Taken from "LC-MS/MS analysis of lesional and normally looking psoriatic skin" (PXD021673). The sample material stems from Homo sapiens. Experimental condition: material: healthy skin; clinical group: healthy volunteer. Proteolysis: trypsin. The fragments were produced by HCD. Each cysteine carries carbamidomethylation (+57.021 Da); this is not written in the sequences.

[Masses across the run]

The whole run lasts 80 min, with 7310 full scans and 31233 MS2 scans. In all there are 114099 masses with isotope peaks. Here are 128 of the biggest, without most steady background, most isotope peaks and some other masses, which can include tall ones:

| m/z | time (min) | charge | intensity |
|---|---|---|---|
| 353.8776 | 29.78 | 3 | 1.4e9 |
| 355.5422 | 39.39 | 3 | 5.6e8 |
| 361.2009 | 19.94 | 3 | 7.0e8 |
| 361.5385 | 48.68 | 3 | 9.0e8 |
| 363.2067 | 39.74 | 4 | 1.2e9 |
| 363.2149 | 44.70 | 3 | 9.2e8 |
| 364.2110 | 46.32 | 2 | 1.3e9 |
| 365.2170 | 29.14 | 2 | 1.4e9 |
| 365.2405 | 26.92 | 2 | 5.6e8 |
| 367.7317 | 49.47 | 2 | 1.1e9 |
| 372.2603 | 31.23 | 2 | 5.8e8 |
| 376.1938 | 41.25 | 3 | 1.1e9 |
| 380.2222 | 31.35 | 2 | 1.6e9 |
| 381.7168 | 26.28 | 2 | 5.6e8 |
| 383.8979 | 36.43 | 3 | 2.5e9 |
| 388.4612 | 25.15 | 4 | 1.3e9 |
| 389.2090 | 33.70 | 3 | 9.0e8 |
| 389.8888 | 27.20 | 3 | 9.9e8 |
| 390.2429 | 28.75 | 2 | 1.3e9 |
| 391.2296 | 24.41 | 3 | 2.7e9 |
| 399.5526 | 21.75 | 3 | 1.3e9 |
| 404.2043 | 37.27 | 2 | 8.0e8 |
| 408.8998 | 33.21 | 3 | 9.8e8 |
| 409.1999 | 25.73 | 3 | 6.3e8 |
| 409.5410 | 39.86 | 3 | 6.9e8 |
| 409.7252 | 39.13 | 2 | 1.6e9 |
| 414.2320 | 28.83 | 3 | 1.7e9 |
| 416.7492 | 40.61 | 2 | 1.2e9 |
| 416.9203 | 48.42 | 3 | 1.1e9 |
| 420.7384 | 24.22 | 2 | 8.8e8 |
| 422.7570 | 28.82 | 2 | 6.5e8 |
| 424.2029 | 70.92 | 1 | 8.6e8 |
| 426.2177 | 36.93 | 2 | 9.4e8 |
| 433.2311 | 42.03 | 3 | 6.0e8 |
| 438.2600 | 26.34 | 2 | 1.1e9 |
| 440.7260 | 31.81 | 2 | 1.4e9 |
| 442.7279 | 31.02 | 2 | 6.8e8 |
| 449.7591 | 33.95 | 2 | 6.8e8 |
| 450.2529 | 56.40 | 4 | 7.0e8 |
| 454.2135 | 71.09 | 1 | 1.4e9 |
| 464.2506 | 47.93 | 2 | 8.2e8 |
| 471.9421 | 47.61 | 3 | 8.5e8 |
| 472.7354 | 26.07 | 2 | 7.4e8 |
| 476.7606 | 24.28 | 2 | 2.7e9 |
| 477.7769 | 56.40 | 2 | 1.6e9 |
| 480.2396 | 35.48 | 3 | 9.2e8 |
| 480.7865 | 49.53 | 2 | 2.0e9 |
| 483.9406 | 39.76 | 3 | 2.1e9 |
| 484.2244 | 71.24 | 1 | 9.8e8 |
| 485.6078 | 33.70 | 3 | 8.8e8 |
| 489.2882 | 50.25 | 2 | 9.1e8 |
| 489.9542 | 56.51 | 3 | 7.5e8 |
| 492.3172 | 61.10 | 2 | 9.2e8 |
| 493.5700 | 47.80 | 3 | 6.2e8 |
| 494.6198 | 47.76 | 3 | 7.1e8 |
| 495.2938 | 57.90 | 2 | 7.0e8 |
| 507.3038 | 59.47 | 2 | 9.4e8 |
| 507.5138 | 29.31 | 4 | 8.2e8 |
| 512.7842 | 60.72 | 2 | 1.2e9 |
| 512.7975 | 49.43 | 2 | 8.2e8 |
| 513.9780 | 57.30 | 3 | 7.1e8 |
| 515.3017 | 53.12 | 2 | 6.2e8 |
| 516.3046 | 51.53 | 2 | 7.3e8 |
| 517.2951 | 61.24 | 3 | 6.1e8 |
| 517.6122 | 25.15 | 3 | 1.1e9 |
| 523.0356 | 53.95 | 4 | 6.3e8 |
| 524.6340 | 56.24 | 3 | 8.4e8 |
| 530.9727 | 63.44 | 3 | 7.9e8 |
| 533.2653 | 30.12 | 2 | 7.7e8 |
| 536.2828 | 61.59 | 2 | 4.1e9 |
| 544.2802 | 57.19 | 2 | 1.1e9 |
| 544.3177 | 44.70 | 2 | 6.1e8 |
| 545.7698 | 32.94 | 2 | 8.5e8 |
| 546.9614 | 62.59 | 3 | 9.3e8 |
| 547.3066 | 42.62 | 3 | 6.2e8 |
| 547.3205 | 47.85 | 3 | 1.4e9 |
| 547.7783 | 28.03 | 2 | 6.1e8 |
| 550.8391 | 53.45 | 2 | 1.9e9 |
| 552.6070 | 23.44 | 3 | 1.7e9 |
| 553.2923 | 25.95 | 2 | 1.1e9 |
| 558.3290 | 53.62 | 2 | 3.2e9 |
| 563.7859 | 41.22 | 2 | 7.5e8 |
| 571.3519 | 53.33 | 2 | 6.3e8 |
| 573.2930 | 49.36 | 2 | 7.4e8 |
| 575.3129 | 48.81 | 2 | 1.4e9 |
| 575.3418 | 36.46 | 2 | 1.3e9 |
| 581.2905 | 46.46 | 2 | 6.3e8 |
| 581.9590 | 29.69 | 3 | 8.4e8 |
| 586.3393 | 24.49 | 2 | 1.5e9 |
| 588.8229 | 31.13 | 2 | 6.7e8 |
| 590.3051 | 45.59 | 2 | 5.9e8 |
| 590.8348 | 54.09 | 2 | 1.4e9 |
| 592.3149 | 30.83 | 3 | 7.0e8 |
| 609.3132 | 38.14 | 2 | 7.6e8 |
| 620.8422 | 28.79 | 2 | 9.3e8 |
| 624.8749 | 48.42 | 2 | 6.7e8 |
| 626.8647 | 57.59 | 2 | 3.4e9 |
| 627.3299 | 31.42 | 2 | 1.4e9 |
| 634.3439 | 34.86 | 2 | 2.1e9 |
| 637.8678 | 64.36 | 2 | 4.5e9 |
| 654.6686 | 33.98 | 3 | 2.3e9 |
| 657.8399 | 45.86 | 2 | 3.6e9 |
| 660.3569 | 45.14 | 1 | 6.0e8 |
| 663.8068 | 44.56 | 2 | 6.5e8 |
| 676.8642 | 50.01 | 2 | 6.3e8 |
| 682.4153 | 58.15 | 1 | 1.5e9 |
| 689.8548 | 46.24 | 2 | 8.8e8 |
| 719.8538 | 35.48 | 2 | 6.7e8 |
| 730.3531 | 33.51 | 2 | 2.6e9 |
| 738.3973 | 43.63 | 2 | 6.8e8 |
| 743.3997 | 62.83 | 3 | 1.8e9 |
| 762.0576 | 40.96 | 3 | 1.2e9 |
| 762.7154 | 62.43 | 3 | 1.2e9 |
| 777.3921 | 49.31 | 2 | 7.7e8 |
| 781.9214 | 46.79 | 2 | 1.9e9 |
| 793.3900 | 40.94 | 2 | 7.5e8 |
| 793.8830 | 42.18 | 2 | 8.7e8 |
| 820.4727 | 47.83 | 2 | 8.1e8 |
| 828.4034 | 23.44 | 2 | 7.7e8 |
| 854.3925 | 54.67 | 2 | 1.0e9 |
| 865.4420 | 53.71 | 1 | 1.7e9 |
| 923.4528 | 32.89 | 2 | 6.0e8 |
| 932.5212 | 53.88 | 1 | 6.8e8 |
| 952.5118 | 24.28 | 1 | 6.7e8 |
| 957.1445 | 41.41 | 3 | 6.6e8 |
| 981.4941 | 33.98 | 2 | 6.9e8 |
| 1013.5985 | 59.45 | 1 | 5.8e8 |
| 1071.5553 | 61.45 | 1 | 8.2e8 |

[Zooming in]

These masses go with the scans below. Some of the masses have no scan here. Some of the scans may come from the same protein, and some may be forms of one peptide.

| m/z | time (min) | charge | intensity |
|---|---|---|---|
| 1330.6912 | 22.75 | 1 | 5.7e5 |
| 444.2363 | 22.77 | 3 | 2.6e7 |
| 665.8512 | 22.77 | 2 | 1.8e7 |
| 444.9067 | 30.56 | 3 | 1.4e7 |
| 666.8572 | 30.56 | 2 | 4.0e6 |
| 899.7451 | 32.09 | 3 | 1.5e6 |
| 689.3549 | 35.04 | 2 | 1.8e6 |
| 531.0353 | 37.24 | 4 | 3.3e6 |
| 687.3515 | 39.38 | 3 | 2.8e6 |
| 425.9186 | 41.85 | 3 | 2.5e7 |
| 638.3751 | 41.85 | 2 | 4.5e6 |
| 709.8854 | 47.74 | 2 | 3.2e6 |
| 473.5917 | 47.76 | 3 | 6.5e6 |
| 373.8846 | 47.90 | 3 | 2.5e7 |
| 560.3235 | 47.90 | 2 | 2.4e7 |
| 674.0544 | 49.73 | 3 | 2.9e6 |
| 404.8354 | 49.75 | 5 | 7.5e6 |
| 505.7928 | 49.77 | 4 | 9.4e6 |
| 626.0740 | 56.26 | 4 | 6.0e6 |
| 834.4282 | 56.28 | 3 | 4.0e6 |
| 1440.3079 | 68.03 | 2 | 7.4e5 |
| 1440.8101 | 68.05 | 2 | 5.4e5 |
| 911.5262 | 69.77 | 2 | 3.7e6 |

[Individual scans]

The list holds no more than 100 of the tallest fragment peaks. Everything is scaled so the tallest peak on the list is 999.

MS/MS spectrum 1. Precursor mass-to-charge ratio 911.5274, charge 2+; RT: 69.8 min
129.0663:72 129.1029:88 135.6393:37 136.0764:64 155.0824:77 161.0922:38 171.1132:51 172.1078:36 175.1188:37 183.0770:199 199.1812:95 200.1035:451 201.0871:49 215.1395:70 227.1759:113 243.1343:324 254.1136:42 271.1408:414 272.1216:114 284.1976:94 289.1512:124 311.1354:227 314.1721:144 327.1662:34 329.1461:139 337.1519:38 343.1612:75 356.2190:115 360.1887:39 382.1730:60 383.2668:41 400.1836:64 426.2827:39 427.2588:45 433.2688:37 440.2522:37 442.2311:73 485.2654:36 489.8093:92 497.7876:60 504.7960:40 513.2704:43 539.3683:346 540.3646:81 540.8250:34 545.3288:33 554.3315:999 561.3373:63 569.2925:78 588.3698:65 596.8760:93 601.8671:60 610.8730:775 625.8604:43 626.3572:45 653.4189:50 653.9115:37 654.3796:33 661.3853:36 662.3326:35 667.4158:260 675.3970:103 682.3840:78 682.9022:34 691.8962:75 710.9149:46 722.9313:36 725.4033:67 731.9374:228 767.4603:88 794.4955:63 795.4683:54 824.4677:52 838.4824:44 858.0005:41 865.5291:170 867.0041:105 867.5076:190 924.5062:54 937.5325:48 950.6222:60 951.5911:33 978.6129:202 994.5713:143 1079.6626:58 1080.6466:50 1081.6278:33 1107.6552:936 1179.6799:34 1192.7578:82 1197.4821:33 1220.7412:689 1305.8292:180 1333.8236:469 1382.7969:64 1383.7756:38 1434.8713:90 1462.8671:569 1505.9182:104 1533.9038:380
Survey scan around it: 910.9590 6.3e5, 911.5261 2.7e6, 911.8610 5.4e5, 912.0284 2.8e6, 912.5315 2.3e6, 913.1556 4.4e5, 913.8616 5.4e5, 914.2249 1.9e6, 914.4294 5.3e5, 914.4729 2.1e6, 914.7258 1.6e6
Assigned peaks:
y2	161.09
y3	289.15
y4	360.19
b2	171.11
b3	284.20
b4	383.27
b5	539.37
b8	794.50
b9	865.53
b9^2+	433.27
b10	978.61
b10^2+	489.81
b11	1107.66
b11^2+	554.33
b12	1220.74
b12^2+	610.87
b13	1333.82
b13^2+	667.42
b14	1462.87
b14^2+	731.94
b15	1533.90
b15^2+	767.46
b17^2+	867.00
y3-H2O	271.14
y3-NH3	272.12
y4-NH3	343.16
b11-H2O^2+	545.33
b12-H2O^2+	601.87
b14-H2O^2+	722.93
b17-H2O^2+	858.00
a10	950.62
a11	1079.66
a13	1305.83
a14	1434.87
a15	1505.92
internal-PG	155.08
internal-AQ-CO	172.11
internal-EA-H2O	183.08
internal-LL-CO	199.18
internal-AQ	200.10
internal-EA	201.09
internal-LE-CO	215.14
internal-LL	227.18
internal-LE	243.13
internal-EAQ-H2O	311.14
internal-ALE	314.17
internal-PGTA	327.17
internal-EAQ	329.15
internal-LEL	356.22
internal-EAQA	400.18
internal-GLVR	426.28
internal-ALEL	427.26
internal-PGTAL	440.25
internal-LEAQ	442.23
internal-ELLE	485.27
internal-PGTALE	569.29
b17^2+ isotope	867.51
Best hit: IGLVRPGTALELLEAQAA (secure, 99%)
Protein: Desmoplakin (DSP, P15924)

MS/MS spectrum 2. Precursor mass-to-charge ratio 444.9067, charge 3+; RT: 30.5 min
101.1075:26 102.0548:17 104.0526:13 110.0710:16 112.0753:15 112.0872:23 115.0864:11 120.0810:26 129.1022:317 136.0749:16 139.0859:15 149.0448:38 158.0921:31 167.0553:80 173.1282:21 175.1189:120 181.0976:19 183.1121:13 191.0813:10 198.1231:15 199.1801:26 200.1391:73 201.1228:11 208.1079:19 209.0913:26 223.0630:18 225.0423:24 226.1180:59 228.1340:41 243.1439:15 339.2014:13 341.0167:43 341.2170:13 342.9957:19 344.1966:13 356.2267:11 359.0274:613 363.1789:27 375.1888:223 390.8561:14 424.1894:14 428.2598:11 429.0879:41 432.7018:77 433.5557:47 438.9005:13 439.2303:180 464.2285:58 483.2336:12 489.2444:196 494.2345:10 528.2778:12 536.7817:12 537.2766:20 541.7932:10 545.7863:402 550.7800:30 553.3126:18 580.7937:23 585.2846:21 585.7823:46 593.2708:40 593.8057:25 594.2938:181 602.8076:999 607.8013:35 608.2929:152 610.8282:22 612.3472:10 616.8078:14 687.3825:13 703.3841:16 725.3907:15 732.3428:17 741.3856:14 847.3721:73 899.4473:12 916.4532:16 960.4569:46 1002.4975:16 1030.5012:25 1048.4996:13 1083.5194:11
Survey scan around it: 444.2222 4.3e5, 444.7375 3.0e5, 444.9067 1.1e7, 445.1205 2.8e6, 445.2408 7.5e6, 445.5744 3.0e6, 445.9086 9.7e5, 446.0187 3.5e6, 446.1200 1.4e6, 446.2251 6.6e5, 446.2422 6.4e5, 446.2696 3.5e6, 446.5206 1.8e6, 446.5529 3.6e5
Assigned peaks:
y1	175.12
y3	363.18
y4	464.23
y5	593.27
y6^2+	375.19
y7^2+	432.70
y8^2+	489.24
y9^2+	545.79
y10^2+	602.81
b2	243.14
b3	356.23
y1-NH3	158.09
y6-NH3	732.34
y7-NH3	847.37
y7-NH3^2+	424.19
y8-NH3	960.46
y9-H2O^2+	536.78
y9-NH3^2+	537.28
y10-H2O^2+	593.81
y10-NH3^2+	594.29
b2-NH3	226.12
b3-NH3	339.20
a1	101.11
precursor-H2O^3+	438.90
precursor-NH3^3+	439.23
internal-NL-CO	200.14
internal-NL	228.13
internal-NLI	341.22
immonium E	102.05
immonium M	104.05
immonium R-NH3	112.09
Best hit: KNLIDRETGMR (secure, 99%)
Protein: Desmoplakin (DSP, P15924)

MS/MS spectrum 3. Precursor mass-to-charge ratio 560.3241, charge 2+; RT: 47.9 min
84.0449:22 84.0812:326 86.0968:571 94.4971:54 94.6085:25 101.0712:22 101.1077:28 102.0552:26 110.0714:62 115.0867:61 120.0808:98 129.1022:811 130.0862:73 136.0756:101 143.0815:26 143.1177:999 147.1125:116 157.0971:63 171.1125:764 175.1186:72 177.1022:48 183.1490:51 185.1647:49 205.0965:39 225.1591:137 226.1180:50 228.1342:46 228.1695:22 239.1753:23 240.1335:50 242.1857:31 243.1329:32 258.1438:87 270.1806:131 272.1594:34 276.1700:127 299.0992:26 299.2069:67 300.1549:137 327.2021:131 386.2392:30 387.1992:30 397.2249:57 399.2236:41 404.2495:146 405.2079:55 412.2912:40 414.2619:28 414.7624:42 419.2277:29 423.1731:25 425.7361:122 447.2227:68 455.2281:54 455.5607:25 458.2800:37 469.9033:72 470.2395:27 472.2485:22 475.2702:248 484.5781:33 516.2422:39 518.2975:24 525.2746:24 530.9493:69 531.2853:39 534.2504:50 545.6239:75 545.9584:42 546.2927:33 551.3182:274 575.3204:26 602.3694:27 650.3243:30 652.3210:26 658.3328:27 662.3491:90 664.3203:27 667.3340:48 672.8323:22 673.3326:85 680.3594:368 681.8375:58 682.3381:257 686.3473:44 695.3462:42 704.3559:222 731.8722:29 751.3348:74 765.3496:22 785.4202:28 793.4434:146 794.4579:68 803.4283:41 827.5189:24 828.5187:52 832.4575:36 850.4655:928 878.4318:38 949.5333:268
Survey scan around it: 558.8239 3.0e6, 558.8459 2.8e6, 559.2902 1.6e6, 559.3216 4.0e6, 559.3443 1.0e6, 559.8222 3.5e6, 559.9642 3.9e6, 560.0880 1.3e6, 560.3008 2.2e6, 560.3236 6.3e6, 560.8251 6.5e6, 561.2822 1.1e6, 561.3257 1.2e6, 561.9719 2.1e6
Assigned peaks:
y1	147.11
y3	404.25
y4	551.32
y5	680.36
y6	793.44
y6^2+	397.22
y7	850.47
y7^2+	425.74
y8	949.53
y8^2+	475.27
b2	171.11
b3	270.18
b4	327.20
y1-H2O	129.10
y1-NH3	130.09
y2-H2O	258.14
y3-H2O	386.24
y5-H2O	662.35
y7-H2O	832.46
a2	143.12
a3	242.19
a4	299.21
internal-VG	157.10
internal-IE	243.13
internal-FK	276.17
internal-GIE	300.15
internal-VGIE	399.22
internal-GIEF	447.22
internal-IEFK	518.30
immonium E-H2O	84.04
immonium K-NH3	84.08
immonium L/I	86.10
immonium K	101.11
immonium E	102.06
immonium F	120.08
Best hit: GLVGIEFKEK (secure, 99%)
Protein: Desmoplakin (DSP, P15924)

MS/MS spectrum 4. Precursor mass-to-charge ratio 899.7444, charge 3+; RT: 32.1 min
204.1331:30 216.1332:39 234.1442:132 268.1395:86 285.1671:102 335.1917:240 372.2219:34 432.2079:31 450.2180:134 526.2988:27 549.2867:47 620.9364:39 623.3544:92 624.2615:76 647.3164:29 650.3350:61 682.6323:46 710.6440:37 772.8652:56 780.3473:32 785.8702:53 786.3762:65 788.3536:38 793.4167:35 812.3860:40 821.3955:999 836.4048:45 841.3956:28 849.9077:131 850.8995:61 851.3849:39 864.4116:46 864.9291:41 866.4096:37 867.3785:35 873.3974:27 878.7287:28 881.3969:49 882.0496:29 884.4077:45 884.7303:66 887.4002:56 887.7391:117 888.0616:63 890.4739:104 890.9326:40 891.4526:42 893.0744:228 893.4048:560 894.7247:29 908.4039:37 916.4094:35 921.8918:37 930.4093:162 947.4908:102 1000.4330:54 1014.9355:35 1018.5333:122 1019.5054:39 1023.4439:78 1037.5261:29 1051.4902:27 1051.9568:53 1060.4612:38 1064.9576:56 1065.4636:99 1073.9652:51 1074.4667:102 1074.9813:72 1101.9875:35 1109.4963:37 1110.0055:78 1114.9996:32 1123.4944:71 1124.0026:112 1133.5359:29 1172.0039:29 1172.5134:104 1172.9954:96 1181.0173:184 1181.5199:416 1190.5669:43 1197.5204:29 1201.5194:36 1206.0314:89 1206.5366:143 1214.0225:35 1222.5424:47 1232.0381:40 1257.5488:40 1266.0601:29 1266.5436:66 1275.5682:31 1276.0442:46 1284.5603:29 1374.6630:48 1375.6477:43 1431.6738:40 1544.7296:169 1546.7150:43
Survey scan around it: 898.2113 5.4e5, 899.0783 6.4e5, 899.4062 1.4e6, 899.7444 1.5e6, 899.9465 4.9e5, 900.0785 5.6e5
Assigned peaks:
y2	234.14
y3	335.19
y4	450.22
y5	549.29
y6	650.34
y7	836.40
y20^2+	1206.03
b2	285.17
b13^2+	785.87
b15^2+	930.41
b16^2+	1023.44
b17^2+	1073.97
b18^2+	1123.49
b19^2+	1181.02
y2-H2O	216.13
y4-H2O	432.21
y20-NH3^2+	1197.52
y21-NH3^2+	1275.57
b2-NH3	268.14
b15-NH3^2+	921.89
b16-NH3^2+	1014.94
b17-H2O^2+	1064.96
b17-NH3^2+	1065.46
b18-NH3^2+	1115.00
b19-H2O^2+	1172.00
b19-NH3^2+	1172.51
b20-H2O^2+	1222.54
b21-H2O^2+	1266.06
b21-NH3^2+	1266.54
precursor-H2O^3+	893.07
precursor-NH3^3+	893.40
b13^2+ isotope	786.38
b17^2+ isotope	1074.47
b18^2+ isotope	1124.00
b19^2+ isotope	1181.52
y20^2+ isotope	1206.54
Best hit: QRPYGSHRETQTECEWTVDTSK at M+2 (probable, 90%)
Protein: Desmoplakin (DSP, P15924)

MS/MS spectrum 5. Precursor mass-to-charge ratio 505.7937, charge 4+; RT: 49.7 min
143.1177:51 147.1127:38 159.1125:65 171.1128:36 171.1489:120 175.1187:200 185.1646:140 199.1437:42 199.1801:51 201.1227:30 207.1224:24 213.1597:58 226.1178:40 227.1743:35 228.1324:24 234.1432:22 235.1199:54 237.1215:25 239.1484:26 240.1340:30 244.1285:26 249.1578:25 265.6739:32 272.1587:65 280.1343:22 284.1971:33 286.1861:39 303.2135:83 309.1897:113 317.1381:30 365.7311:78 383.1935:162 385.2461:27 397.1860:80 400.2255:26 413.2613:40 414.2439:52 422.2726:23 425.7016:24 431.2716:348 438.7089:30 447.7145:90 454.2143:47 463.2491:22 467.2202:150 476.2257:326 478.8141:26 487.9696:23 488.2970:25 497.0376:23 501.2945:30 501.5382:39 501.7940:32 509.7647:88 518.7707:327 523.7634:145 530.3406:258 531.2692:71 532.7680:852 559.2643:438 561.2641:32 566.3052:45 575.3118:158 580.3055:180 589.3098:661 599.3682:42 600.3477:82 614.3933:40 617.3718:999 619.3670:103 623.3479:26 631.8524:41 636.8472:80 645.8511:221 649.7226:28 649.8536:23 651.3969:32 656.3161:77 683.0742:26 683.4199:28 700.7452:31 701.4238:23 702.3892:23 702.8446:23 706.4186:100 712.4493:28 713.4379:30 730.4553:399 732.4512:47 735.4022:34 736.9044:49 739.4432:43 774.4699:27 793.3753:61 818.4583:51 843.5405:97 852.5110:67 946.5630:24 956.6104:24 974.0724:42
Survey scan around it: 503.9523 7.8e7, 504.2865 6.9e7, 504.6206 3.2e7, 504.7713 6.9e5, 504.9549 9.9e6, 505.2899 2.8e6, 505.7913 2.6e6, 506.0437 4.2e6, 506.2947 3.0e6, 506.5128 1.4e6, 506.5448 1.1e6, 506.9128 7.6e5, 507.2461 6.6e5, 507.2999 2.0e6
Assigned peaks:
y1	175.12
y2	303.21
y3	431.27
y4	530.34
y4^2+	265.67
y5	617.37
y5^2+	309.19
y6	730.46
y6^2+	365.73
y7	843.54
y7^2+	422.27
y8^2+	478.81
y11^2+	614.39
y13^3+	487.97
y15^2+	852.51
b2	317.14
b4	559.26
b4^2+	280.13
b5	656.32
b6	793.38
b7^2+	447.71
b8^2+	476.23
b9^2+	532.77
b10^2+	589.31
b11^2+	645.85
b12^2+	702.39
y2-NH3	286.19
y3-H2O	413.26
y3-NH3	414.24
y5-NH3	600.35
y6-H2O	712.45
b7-H2O^2+	438.71
b8-H2O^2+	467.22
b9-H2O^2+	523.76
b10-H2O^2+	580.31
b11-H2O^2+	636.85
b13-H2O^2+	736.90
a4	531.27
precursor-NH3^4+	501.54
internal-GL-CO	143.12
internal-GL	171.11
internal-LL-CO	199.18
internal-LS	201.12
internal-PH-CO	207.12
internal-LL	227.17
internal-VQ	228.13
internal-PH	235.12
internal-TGL	272.16
internal-GLL	284.20
internal-TGLL	385.25
precursor-NH3^4+ isotope	501.79
Best hit: CRIEPHTGLLLLSVQKR (secure, 99%)
Protein: Desmoplakin (DSP, P15924)

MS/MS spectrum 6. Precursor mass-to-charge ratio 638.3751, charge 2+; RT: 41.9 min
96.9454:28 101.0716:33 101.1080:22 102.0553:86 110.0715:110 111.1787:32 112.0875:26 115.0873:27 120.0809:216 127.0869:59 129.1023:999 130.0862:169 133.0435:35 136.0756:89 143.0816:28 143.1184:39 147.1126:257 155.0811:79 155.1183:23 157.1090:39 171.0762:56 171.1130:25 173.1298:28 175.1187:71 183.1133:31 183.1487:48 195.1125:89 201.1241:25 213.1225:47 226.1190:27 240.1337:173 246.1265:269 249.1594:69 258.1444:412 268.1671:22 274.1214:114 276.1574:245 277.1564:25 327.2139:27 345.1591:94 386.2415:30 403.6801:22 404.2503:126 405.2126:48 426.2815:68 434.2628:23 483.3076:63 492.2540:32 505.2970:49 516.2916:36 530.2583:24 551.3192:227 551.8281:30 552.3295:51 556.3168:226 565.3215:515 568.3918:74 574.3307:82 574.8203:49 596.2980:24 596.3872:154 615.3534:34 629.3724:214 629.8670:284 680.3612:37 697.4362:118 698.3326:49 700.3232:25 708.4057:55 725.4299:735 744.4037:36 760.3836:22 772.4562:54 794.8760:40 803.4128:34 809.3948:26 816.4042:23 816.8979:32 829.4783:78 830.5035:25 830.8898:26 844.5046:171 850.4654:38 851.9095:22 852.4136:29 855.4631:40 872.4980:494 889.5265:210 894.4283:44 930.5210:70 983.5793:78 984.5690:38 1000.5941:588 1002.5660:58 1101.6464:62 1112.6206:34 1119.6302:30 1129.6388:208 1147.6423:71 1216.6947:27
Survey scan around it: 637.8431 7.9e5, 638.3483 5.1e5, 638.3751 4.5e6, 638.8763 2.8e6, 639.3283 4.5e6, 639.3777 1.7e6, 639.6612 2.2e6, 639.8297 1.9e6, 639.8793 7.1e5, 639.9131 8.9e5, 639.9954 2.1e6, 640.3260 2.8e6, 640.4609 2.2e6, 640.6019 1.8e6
Against scan 3, this peptide measures about 156.10 Da heavier. Shared peaks include scan 3's y1, y3, y4, y5 and y7. Moved by the same mass: that scan's b2 to 327.21 (b3 here), b3 to 426.28 (b4 here), b4 to 483.31 (b5 here).
Assigned peaks:
y1	147.11
y2	276.16
y3	404.25
y4	551.32
y5	680.36
y7	850.47
y10	1119.63
b3	327.21
b4	426.28
b5	483.31
b6	596.39
b7	725.43
b8	872.50
b9	1000.59
b10	1129.64
b10^2+	565.32
y1-H2O	129.10
y1-NH3	130.09
y2-H2O	258.14
y3-H2O	386.24
b7-NH3	708.41
b10-H2O^2+	556.32
a6	568.39
a7	697.44
a8	844.50
a10	1101.65
precursor-H2O^2+	629.37
precursor-NH3^2+	629.87
internal-GL-CO	143.12
internal-GL	171.11
internal-EFK	405.21
immonium K	101.11
immonium E	102.06
immonium R-NH3	112.09
immonium F	120.08
Best hit: RGLVGIEFKEK (secure, 99%)
Protein: Desmoplakin (DSP, P15924)

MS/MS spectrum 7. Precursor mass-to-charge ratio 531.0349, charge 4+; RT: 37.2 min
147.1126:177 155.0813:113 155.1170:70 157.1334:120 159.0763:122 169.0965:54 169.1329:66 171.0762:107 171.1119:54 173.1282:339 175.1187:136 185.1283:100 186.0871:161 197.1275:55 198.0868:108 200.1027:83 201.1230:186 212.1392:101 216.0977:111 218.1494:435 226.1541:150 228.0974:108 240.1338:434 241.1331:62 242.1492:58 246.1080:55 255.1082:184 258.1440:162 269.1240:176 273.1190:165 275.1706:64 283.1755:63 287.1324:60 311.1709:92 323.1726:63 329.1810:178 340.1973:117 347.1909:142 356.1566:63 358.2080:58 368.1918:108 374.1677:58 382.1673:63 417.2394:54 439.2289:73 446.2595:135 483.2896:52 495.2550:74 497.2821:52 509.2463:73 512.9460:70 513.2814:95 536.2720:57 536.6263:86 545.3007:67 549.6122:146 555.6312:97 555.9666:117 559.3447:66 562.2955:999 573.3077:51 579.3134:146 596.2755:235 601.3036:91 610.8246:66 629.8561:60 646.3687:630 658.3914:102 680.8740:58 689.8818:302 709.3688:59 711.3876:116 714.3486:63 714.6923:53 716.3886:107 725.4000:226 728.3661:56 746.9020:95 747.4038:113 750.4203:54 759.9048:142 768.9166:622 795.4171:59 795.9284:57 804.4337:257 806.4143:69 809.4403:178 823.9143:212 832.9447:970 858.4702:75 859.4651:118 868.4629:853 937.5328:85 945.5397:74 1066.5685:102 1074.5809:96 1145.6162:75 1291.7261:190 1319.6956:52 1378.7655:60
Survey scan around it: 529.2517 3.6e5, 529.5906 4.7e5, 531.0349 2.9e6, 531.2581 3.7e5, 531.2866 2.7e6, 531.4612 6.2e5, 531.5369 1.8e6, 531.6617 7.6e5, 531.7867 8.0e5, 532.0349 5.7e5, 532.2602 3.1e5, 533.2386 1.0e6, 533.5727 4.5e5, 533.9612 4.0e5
Assigned peaks:
y1	147.11
y2	218.15
y3	347.19
y4	446.26
y5	559.34
y7	809.44
y8	937.53
y9	1066.57
y11	1291.73
y12	1378.77
y12^2+	689.88
y13^2+	725.40
y14^2+	768.92
y14^3+	512.95
y15^2+	804.43
y15^3+	536.63
y16^2+	832.94
y16^3+	555.63
y17^2+	868.46
y17^3+	579.31
b3	186.09
b4	273.12
y2-NH3	201.12
y3-H2O	329.18
y12-H2O^2+	680.87
y13-H2O^2+	716.39
y14-H2O^2+	759.90
y15-NH3^2+	795.93
y17-H2O^2+	859.47
b4-H2O	255.11
b5-H2O	368.19
b6-H2O	439.23
internal-IA-CO	157.13
internal-AS	159.08
internal-IA	185.13
internal-AGS-H2O	198.09
internal-AGA	200.10
internal-AGS	216.10
internal-PK	226.15
internal-SAS-H2O	228.10
internal-KE-H2O	240.13
internal-IAG	242.15
internal-SAS	246.11
internal-KE	258.14
internal-AGAS	287.13
internal-PKEK	483.29
y14^3+ isotope	513.28
y16^3+ isotope	555.97
Best hit: GAGSIAGASASPKEKYSLVEAK (secure, 99%)
Protein: Desmoplakin (DSP, P15924)

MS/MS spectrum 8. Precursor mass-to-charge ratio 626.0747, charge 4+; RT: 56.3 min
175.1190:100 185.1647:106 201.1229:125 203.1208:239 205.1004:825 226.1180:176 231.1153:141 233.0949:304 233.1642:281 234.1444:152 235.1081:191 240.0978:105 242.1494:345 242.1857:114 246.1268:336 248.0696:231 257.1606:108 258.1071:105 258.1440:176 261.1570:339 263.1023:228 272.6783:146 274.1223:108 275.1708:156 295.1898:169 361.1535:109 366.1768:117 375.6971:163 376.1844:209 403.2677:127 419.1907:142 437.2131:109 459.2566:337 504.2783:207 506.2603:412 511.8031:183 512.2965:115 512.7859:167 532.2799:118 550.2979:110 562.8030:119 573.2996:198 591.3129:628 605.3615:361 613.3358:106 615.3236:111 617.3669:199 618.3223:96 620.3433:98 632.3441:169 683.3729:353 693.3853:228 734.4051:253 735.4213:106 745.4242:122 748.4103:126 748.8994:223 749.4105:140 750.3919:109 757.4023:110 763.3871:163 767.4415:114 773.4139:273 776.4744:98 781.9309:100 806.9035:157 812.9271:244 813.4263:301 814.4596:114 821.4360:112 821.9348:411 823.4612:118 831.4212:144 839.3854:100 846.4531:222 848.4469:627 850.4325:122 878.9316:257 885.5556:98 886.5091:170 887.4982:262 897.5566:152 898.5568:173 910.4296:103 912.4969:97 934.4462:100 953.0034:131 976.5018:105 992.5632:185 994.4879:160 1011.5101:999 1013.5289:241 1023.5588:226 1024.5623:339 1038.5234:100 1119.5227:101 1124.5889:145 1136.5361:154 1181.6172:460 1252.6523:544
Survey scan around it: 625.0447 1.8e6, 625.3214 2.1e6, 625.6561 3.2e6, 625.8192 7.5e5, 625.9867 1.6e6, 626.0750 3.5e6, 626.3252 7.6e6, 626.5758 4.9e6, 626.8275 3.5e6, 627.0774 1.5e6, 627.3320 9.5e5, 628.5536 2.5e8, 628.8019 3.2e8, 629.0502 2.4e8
Assigned peaks:
y2	275.17
y3	403.27
y5	605.36
y6	734.41
y7	848.45
y8	1011.51
y8^2+	506.26
y9	1124.59
y9^2+	562.80
y10	1181.62
y10^2+	591.31
y11	1252.65
y12^2+	683.37
y13^2+	763.39
y14^2+	806.90
y16^2+	878.93
b2	242.19
b4	504.28
b5	617.37
b6	745.42
b9	976.50
b10	1136.54
y2-H2O	257.16
y2-NH3	258.14
y7-NH3	831.42
y8-NH3	994.49
y11-NH3^2+	618.32
y17-NH3^2+	934.45
b10-NH3	1119.52
internal-IAG	242.15
internal-SCI	361.15
internal-DFL	376.18
internal-TTKQ	459.26
Best hit: IKDFLQGSSCIAGIYNETTKQK (secure, 99%)
Protein: Desmoplakin (DSP, P15924)

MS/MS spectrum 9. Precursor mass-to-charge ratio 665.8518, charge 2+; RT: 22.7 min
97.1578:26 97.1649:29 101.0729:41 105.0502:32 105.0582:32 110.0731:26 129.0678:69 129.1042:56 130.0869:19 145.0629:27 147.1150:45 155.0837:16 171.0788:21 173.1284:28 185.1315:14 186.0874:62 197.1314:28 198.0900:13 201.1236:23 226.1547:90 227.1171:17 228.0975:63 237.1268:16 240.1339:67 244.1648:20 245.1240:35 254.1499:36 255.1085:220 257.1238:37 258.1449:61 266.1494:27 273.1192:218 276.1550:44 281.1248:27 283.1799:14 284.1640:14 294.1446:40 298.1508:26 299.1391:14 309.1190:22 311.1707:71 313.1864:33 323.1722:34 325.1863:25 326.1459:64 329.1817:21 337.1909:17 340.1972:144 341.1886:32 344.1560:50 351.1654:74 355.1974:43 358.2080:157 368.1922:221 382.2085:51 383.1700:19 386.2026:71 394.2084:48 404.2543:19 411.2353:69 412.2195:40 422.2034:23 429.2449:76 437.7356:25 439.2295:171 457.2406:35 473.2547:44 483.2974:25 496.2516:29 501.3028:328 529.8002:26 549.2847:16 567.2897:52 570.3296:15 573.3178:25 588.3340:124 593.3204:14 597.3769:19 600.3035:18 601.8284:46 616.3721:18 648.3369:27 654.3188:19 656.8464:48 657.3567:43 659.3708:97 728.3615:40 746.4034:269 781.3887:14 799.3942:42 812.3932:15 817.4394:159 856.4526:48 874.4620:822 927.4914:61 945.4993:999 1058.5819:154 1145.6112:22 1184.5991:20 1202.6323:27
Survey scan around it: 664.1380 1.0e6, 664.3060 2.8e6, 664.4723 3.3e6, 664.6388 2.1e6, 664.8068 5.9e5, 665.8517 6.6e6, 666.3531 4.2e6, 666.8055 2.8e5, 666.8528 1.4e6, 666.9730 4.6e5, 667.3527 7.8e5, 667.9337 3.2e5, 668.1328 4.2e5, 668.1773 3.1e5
Against scan 7, this peptide measures about 790.42 Da lighter. The peaks in common include scan 7's b3, b4 and y1. Moved by the same mass, divided by the ion's charge: that scan's y9 to 276.16 (y2 here), y11 to 501.30 (y4 here), y12 to 588.33 (y5 here), y16^2+ to 437.74 (y9^2+ here), y17^2+ to 473.25 (y10^2+ here).
Assigned peaks:
y1	147.12
y2	276.16
y3	404.25
y4	501.30
y5	588.33
y6	659.37
y7	746.40
y8	817.44
y9	874.46
y9^2+	437.74
y10	945.50
y10^2+	473.25
y11	1058.58
y11^2+	529.80
y12	1145.61
y12^2+	573.32
y13	1202.63
y13^2+	601.83
b2	129.07
b3	186.09
b4	273.12
b5	386.20
b6	457.24
b14	1184.60
y1-NH3	130.09
y2-H2O	258.14
y4-H2O	483.30
y5-H2O	570.33
y9-H2O	856.45
y10-H2O	927.49
b4-H2O	255.11
b5-H2O	368.19
b6-H2O	439.23
b7-H2O	496.25
b8-H2O	567.29
b9-H2O	654.32
b11-H2O	812.39
a2	101.07
a4	245.12
a5	358.21
a6	429.24
precursor-H2O^2+	656.85
internal-SI-CO	173.13
internal-SI	201.12
internal-PK	226.15
internal-SPK	313.19
internal-AGSI	329.18
internal-PKE	355.20
Best hit: GAGSIAGASASPKEK (secure, 99%)
Protein: Desmoplakin (DSP, P15924)

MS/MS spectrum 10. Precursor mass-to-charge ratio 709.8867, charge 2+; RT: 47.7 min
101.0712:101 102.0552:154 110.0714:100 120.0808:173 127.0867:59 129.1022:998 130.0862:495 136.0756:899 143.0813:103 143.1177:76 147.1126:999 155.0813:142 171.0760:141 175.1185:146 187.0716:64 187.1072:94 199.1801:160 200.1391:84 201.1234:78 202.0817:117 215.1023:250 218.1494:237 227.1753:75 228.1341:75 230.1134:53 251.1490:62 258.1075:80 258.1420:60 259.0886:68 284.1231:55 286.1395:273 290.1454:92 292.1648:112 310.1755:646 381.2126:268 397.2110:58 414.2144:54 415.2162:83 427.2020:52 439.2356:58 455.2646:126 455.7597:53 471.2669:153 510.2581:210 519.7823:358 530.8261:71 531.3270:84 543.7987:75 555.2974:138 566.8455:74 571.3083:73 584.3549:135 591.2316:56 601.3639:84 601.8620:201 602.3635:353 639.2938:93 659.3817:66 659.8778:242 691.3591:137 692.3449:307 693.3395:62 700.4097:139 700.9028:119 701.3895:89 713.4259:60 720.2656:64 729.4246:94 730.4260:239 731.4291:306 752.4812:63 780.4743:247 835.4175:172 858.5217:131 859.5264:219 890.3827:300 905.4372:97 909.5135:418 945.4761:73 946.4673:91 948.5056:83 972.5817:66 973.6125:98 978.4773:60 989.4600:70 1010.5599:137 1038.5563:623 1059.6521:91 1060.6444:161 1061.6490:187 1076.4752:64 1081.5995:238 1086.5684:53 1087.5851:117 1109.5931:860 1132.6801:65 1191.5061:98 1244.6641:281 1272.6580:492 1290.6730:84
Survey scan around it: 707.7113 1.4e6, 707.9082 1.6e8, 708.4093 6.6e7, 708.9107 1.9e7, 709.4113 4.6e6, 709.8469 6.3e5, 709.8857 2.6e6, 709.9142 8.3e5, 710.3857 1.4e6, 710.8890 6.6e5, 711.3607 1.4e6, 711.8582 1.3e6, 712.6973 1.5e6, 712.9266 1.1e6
Assigned peaks:
y1	147.11
y2	310.18
y3	381.21
y4	510.26
y5	639.29
y7	835.42
y8	948.51
b2	202.08
b4	471.27
b5	584.35
b7	780.47
b8	909.51
b8^2+	455.26
b9	1038.56
b9^2+	519.78
b10	1109.59
b10^2+	555.30
b11	1272.66
y1-H2O	129.10
y1-NH3	130.09
y2-H2O	292.16
y9-NH3	1087.59
y9-H2O^2+	543.80
a7	752.48
a9	1010.56
a10	1081.60
a11	1244.66
internal-NL-CO	200.14
internal-NL	228.13
immonium E	102.06
immonium Y	136.08
Best hit: SNLRLPVEEAYK (secure, 99%)
Protein: Desmoplakin (DSP, P15924)

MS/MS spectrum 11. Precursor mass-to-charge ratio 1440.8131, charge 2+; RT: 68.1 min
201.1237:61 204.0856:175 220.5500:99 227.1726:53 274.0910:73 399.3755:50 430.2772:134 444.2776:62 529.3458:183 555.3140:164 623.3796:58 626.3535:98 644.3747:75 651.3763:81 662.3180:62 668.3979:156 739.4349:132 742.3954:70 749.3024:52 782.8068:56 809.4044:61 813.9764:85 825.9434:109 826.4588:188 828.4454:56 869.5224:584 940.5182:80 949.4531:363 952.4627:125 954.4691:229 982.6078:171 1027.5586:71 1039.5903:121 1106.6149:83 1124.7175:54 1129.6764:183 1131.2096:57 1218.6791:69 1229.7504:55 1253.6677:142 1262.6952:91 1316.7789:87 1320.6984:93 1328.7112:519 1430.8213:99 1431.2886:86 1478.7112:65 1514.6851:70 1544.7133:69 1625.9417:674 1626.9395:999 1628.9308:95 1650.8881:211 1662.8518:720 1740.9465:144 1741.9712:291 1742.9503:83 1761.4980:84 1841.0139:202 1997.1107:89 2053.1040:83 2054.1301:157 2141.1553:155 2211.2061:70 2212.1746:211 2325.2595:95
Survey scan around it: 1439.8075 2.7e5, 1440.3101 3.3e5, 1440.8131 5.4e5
Assigned peaks:
y4	430.28
y5	529.35
y6	644.37
y8	869.52
y9	982.61
y10	1129.68
y13	1430.82
y15	1626.94
y15^2+	813.98
y16	1741.97
y17	1841.01
y19	1997.11
y20	2054.13
y20^2+	1027.56
y21	2141.16
y22	2212.17
y22^2+	1106.61
y23	2325.26
y25^2+	1262.70
b2	227.17
b5	555.31
b6	668.40
b7	739.43
b8	826.46
b10	940.52
b11	1039.59
b13	1253.67
y6-H2O	626.35
y24-NH3^2+	1218.68
b6-NH3	651.38
precursor-H2O^2+	1431.29
Best hit: LLEAQIASGGVVDPVN[+0.9840]SVFLPKDVALAR at M+1 (probable, 90%)
Protein: Desmoplakin (DSP, P15924)

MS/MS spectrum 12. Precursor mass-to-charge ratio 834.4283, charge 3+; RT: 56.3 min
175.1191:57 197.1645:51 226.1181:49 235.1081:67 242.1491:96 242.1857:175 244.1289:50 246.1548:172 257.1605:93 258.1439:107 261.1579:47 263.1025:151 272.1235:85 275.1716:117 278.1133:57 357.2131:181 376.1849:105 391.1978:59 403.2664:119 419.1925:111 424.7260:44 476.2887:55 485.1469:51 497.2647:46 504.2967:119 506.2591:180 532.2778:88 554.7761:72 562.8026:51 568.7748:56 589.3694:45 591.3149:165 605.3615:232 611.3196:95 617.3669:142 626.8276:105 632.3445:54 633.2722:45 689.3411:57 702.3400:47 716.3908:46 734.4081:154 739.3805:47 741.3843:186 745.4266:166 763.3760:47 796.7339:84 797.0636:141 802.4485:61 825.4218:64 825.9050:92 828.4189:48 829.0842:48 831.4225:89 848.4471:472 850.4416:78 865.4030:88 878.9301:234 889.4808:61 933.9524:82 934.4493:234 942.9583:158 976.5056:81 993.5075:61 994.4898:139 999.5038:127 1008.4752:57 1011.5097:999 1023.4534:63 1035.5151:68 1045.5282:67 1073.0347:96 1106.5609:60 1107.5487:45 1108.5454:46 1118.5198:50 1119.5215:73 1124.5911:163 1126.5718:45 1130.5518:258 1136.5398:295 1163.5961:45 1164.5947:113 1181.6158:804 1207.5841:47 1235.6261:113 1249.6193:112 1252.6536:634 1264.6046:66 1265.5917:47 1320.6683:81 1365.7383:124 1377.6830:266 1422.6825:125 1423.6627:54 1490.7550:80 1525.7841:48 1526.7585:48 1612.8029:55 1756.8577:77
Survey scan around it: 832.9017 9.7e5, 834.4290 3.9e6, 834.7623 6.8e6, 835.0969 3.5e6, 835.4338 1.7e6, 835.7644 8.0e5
The same neutral mass as scan 8, in a different charge state and at about the same time. Recurring here: that scan's y8^2+, y9, y9^2+, y10, y10^2+, y11, y13^2+ and y16^2+.
Assigned peaks:
y2	275.17
y3	403.27
y5	605.36
y6	734.41
y7	848.45
y7^2+	424.73
y8	1011.51
y8^2+	506.26
y9	1124.59
y9^2+	562.80
y10	1181.62
y10^2+	591.31
y11	1252.65
y11^2+	626.83
y12	1365.74
y13	1525.78
y13^2+	763.38
y14	1612.80
y16	1756.86
y16^2+	878.93
y17^2+	942.96
y19^2+	1073.03
y20^2+	1130.55
y21^3+	796.73
b2	242.19
b3	357.21
b5	617.37
b6	745.43
b7	802.45
b8	889.48
b9	976.51
b10	1136.54
b10^2+	568.77
b11	1249.62
b12	1320.67
b13	1377.68
b13^2+	689.34
b14	1490.76
y2-H2O	257.16
y2-NH3	258.14
y6-H2O	716.39
y7-NH3	831.42
y8-H2O	993.51
y8-NH3	994.49
y10-H2O	1163.60
y10-NH3	1164.59
y11-NH3	1235.63
y17-H2O^2+	933.95
y17-NH3^2+	934.45
b4-NH3^2+	244.13
b10-H2O	1118.52
b10-NH3	1119.52
a5	589.37
a10	1108.55
precursor-H2O^3+	828.42
internal-DF-CO	235.11
internal-LQ	242.15
internal-FL	261.16
internal-DF	263.10
internal-YN	278.11
internal-DFL	376.18
internal-KDF	391.20
y21^3+ isotope	797.06
Best hit: IKDFLQGSSCIAGIYNETTKQK (secure, 99%)
Protein: Desmoplakin (DSP, P15924)

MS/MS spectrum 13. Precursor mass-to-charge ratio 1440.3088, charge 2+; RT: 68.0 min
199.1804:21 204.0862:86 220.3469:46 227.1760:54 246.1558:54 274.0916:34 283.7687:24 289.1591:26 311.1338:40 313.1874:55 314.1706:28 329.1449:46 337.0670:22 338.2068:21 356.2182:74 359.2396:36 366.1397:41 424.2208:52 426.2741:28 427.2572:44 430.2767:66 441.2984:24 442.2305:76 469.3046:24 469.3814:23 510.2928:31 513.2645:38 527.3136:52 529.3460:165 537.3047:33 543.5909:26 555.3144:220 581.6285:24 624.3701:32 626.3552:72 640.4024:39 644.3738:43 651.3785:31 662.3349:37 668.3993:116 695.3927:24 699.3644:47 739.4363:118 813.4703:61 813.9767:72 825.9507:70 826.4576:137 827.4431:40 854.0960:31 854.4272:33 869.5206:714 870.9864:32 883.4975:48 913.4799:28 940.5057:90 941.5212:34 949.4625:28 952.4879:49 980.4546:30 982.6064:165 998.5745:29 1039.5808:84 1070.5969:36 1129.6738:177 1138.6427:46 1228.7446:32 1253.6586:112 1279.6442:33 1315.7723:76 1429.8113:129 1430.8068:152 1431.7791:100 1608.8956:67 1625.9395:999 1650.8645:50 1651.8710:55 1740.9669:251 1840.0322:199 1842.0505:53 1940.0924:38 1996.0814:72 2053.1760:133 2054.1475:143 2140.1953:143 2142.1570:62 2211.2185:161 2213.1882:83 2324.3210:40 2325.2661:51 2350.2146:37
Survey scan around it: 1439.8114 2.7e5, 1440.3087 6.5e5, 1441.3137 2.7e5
Assigned peaks:
y2	246.16
y3	359.24
y4	430.28
y5	529.35
y6	644.37
y8	869.52
y9	982.61
y10	1129.67
y11	1228.74
y12	1315.77
y13	1429.81
y15	1625.94
y15^2+	813.47
y16	1740.97
y16^2+	870.99
y17	1840.03
y19^2+	998.57
y21	2140.20
y21^2+	1070.60
y22	2211.22
y23	2324.32
b2	227.18
b3	356.22
b4	427.26
b5	555.31
b6	668.40
b7	739.44
b8	826.46
b9	883.50
b10	940.51
b11	1039.58
b12	1138.64
b17	1650.86
y6-H2O	626.36
y15-NH3	1608.90
b3-H2O	338.21
b5-H2O	537.30
b6-NH3	651.38
b15-H2O	1431.78
a2	199.18
a6	640.40
precursor-H2O^2+	1430.81
internal-EAQ-H2O	311.13
internal-AQI	313.19
internal-LEA	314.17
internal-EAQ	329.14
internal-LEAQ	442.23
internal-PKDVAL	624.37
y15^2+ isotope	813.98
b17 isotope	1651.87
Best hit: LLEAQIASGGVVDPVNSVFLPKDVALAR at M+1 (secure, 99%)
Protein: Desmoplakin (DSP, P15924)

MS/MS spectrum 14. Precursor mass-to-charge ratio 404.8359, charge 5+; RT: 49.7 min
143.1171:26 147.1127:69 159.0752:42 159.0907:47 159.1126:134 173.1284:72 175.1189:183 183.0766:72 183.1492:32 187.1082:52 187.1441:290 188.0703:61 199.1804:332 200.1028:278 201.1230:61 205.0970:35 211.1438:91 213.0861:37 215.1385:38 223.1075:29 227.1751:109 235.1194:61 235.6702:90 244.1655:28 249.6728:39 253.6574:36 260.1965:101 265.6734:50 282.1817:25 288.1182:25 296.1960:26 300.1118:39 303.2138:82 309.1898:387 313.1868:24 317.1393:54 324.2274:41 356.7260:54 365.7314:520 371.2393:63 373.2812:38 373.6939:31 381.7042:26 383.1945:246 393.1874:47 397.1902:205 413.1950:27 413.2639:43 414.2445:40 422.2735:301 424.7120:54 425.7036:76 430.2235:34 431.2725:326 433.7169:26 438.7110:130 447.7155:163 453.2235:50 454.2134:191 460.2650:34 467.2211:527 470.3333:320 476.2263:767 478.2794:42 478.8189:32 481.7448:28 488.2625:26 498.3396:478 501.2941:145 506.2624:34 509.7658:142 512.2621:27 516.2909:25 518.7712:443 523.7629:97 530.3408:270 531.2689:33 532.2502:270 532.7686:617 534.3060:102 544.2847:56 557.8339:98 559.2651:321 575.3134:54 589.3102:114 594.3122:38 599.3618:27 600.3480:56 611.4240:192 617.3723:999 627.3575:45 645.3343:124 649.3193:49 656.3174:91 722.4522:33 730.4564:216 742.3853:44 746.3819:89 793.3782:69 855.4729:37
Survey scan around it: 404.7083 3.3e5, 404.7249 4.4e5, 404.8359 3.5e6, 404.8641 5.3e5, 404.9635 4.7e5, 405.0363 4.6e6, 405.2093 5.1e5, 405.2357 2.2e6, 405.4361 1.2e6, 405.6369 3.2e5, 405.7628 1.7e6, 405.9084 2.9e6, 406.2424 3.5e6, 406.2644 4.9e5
The same neutral mass as scan 5, in a different charge state and at about the same time. Recurring here: scan 5's y4, y4^2+, y5, y5^2+, y6, y6^2+, y7^2+ and y8^2+.
Assigned peaks:
y1	175.12
y2	303.21
y3	431.27
y4	530.34
y4^2+	265.67
y5	617.37
y5^2+	309.19
y6	730.46
y6^2+	365.73
y7^2+	422.27
y8^2+	478.82
b2	317.14
b2^2+	159.08
b3	430.22
b4	559.27
b5	656.32
b6	793.38
b6^2+	397.19
b7^2+	447.72
b8^2+	476.23
b9^2+	532.77
b10^2+	589.31
y3-NH3	414.24
y5-H2O	599.36
y5-NH3	600.35
y6-H2O^2+	356.73
y7-H2O^2+	413.26
b2-NH3	300.11
b3-NH3	413.20
b7-H2O^2+	438.71
b8-H2O^2+	467.22
b9-H2O^2+	523.76
a4	531.27
internal-SV-CO	159.11
internal-LS-CO	173.13
internal-SV	187.11
internal-LL-CO	199.18
internal-LS	201.12
internal-LL	227.18
internal-PH	235.12
internal-PHTG	393.19
Best hit: CRIEPHTGLLLLSVQKR (secure, 99%)
Protein: Desmoplakin (DSP, P15924)

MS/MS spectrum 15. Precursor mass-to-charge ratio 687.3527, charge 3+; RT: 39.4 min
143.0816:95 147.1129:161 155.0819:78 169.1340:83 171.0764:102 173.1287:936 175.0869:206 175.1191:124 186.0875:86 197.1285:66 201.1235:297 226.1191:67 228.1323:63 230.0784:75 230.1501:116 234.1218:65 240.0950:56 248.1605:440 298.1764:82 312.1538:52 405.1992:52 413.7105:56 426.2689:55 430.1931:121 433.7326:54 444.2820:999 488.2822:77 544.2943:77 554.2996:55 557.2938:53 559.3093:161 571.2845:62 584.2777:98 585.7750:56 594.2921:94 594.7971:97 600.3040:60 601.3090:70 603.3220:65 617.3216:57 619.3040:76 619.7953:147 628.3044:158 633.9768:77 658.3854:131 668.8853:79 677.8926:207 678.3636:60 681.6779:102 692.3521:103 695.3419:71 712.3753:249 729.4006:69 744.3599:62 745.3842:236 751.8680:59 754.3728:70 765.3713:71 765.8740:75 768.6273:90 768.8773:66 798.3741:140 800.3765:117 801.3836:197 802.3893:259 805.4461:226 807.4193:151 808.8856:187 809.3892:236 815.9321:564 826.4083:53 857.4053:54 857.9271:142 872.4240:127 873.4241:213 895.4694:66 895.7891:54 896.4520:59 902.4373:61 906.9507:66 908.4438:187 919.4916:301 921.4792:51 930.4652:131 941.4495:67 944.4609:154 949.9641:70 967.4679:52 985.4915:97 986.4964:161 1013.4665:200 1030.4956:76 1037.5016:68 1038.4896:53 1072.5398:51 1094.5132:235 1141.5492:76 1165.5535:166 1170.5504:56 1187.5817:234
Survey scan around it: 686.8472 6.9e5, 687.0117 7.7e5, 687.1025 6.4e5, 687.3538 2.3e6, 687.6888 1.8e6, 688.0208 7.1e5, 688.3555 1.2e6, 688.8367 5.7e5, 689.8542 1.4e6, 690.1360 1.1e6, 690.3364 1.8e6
Assigned peaks:
y1	147.11
y2	248.16
y4	444.28
y5	559.31
y7	805.45
y8	919.49
y14^2+	815.93
y16^2+	930.47
b2	201.12
b4	430.19
b7	798.37
b9	1013.47
b10^2+	571.28
b11^2+	628.30
b14^2+	808.89
b16^2+	906.95
y2-H2O	230.15
y4-H2O	426.27
y14-NH3^2+	807.42
b11-H2O^2+	619.30
b11-NH3^2+	619.80
b14-NH3^2+	800.38
a2	173.13
precursor-NH3^3+	681.68
internal-PV-CO	169.13
internal-PV	197.13
internal-LN	228.13
internal-ND	230.08
internal-PVT	298.18
internal-VDP	312.15
internal-PRDSQ	584.28
internal-PRDSQK	712.38
b14^2+ isotope	809.39
Best hit: SLNDPRDSQKNFVDPVTK (secure, 99%)
Protein: Desmoplakin (DSP, P15924)

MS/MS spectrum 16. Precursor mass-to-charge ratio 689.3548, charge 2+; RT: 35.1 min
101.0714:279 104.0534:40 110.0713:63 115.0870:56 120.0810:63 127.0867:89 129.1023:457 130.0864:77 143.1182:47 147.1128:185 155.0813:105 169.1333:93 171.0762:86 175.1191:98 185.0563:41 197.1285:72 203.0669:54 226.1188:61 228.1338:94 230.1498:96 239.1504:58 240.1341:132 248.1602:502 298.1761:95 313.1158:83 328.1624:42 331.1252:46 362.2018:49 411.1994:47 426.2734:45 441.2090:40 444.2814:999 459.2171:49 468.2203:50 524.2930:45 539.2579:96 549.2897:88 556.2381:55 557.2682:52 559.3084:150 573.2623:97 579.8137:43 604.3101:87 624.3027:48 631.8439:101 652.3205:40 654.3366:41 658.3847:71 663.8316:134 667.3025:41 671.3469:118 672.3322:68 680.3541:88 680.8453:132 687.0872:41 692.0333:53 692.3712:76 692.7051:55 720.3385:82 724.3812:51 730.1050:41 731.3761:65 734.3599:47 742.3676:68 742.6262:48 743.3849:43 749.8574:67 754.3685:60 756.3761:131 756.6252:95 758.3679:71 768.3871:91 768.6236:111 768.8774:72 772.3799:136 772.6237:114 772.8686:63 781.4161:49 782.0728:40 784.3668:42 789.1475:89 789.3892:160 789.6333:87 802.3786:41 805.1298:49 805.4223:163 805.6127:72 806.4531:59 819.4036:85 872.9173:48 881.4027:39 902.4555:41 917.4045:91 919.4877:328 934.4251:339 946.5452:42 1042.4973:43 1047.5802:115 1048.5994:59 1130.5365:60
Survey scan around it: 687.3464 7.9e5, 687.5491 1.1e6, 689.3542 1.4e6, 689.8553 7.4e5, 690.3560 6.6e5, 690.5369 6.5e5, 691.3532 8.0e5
Compared with scan 15, the neutral mass is about 682.34 Da lighter. Recurring here: scan 15's y1, y2, y4, y5 and y8. Shifted by that mass: scan 15's b9 to 331.13 (b3 here).
Assigned peaks:
y1	147.11
y2	248.16
y4	444.28
y5	559.31
y6	658.38
y8	919.49
y9	1047.58
y9^2+	524.29
y11^2+	631.84
b2	203.07
b3	331.13
b4	459.22
b5	573.26
b6	720.34
b7	819.40
b8	934.43
b10	1130.54
y1-H2O	129.10
y1-NH3	130.09
y2-H2O	230.15
y4-H2O	426.27
y8-NH3	902.46
y10-NH3^2+	579.81
b2-H2O	185.06
b3-H2O	313.12
b4-H2O	441.21
b5-NH3	556.24
b7-NH3	802.38
b8-NH3	917.40
b10-NH3^2+	557.27
precursor-H2O^2+	680.35
precursor-NH3^2+	680.85
internal-PV-CO	169.13
internal-PV	197.13
internal-PVT	298.18
immonium Q	101.07
immonium F	120.08
Best hit: DSQKNFVDPVTK (secure, 99%)
Protein: Desmoplakin (DSP, P15924)

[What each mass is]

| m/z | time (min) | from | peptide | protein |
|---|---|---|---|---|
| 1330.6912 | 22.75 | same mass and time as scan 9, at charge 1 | GAGSIAGASASPKEK | DSP |
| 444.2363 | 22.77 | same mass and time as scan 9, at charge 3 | GAGSIAGASASPKEK | DSP |
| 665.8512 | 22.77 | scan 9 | GAGSIAGASASPKEK | DSP |
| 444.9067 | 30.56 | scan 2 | KNLIDRETGMR | DSP |
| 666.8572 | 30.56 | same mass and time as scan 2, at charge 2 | KNLIDRETGMR | DSP |
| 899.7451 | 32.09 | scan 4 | QRPYGSHRETQTECEWTVDTSK at M+2 | DSP |
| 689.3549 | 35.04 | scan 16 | DSQKNFVDPVTK | DSP |
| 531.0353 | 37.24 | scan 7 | GAGSIAGASASPKEKYSLVEAK | DSP |
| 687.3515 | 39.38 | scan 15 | SLNDPRDSQKNFVDPVTK | DSP |
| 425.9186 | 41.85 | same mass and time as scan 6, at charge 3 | RGLVGIEFKEK | DSP |
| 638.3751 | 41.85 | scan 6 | RGLVGIEFKEK | DSP |
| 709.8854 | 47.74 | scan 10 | SNLRLPVEEAYK | DSP |
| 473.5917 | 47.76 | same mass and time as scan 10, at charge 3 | SNLRLPVEEAYK | DSP |
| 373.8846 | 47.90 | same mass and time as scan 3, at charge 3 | GLVGIEFKEK | DSP |
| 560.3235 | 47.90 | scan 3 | GLVGIEFKEK | DSP |
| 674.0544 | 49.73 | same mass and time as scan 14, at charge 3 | CRIEPHTGLLLLSVQKR | DSP |
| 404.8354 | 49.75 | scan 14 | CRIEPHTGLLLLSVQKR | DSP |
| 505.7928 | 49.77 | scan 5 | CRIEPHTGLLLLSVQKR | DSP |
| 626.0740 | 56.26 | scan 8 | IKDFLQGSSCIAGIYNETTKQK | DSP |
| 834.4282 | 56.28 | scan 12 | IKDFLQGSSCIAGIYNETTKQK | DSP |
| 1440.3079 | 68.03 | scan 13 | LLEAQIASGGVVDPVNSVFLPKDVALAR at M+1 | DSP |
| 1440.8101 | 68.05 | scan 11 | LLEAQIASGGVVDPVN[+0.9840]SVFLPKDVALAR at M+1 | DSP |
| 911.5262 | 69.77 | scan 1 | IGLVRPGTALELLEAQAA | DSP |

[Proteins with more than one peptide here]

- Scans 1, 2, 3, 4, 5, 6, 7, 8, 9, 10, 11, 12, 13, 14, 15 and 16: 13 peptides of Desmoplakin (DSP, P15924). These scans cover residues 1944-1965, 2014-2035, 2113-2151, 2161-2178, 2190-2206, 2250-2271, 2280-2297 and 2306-2328 of its 2871 residues.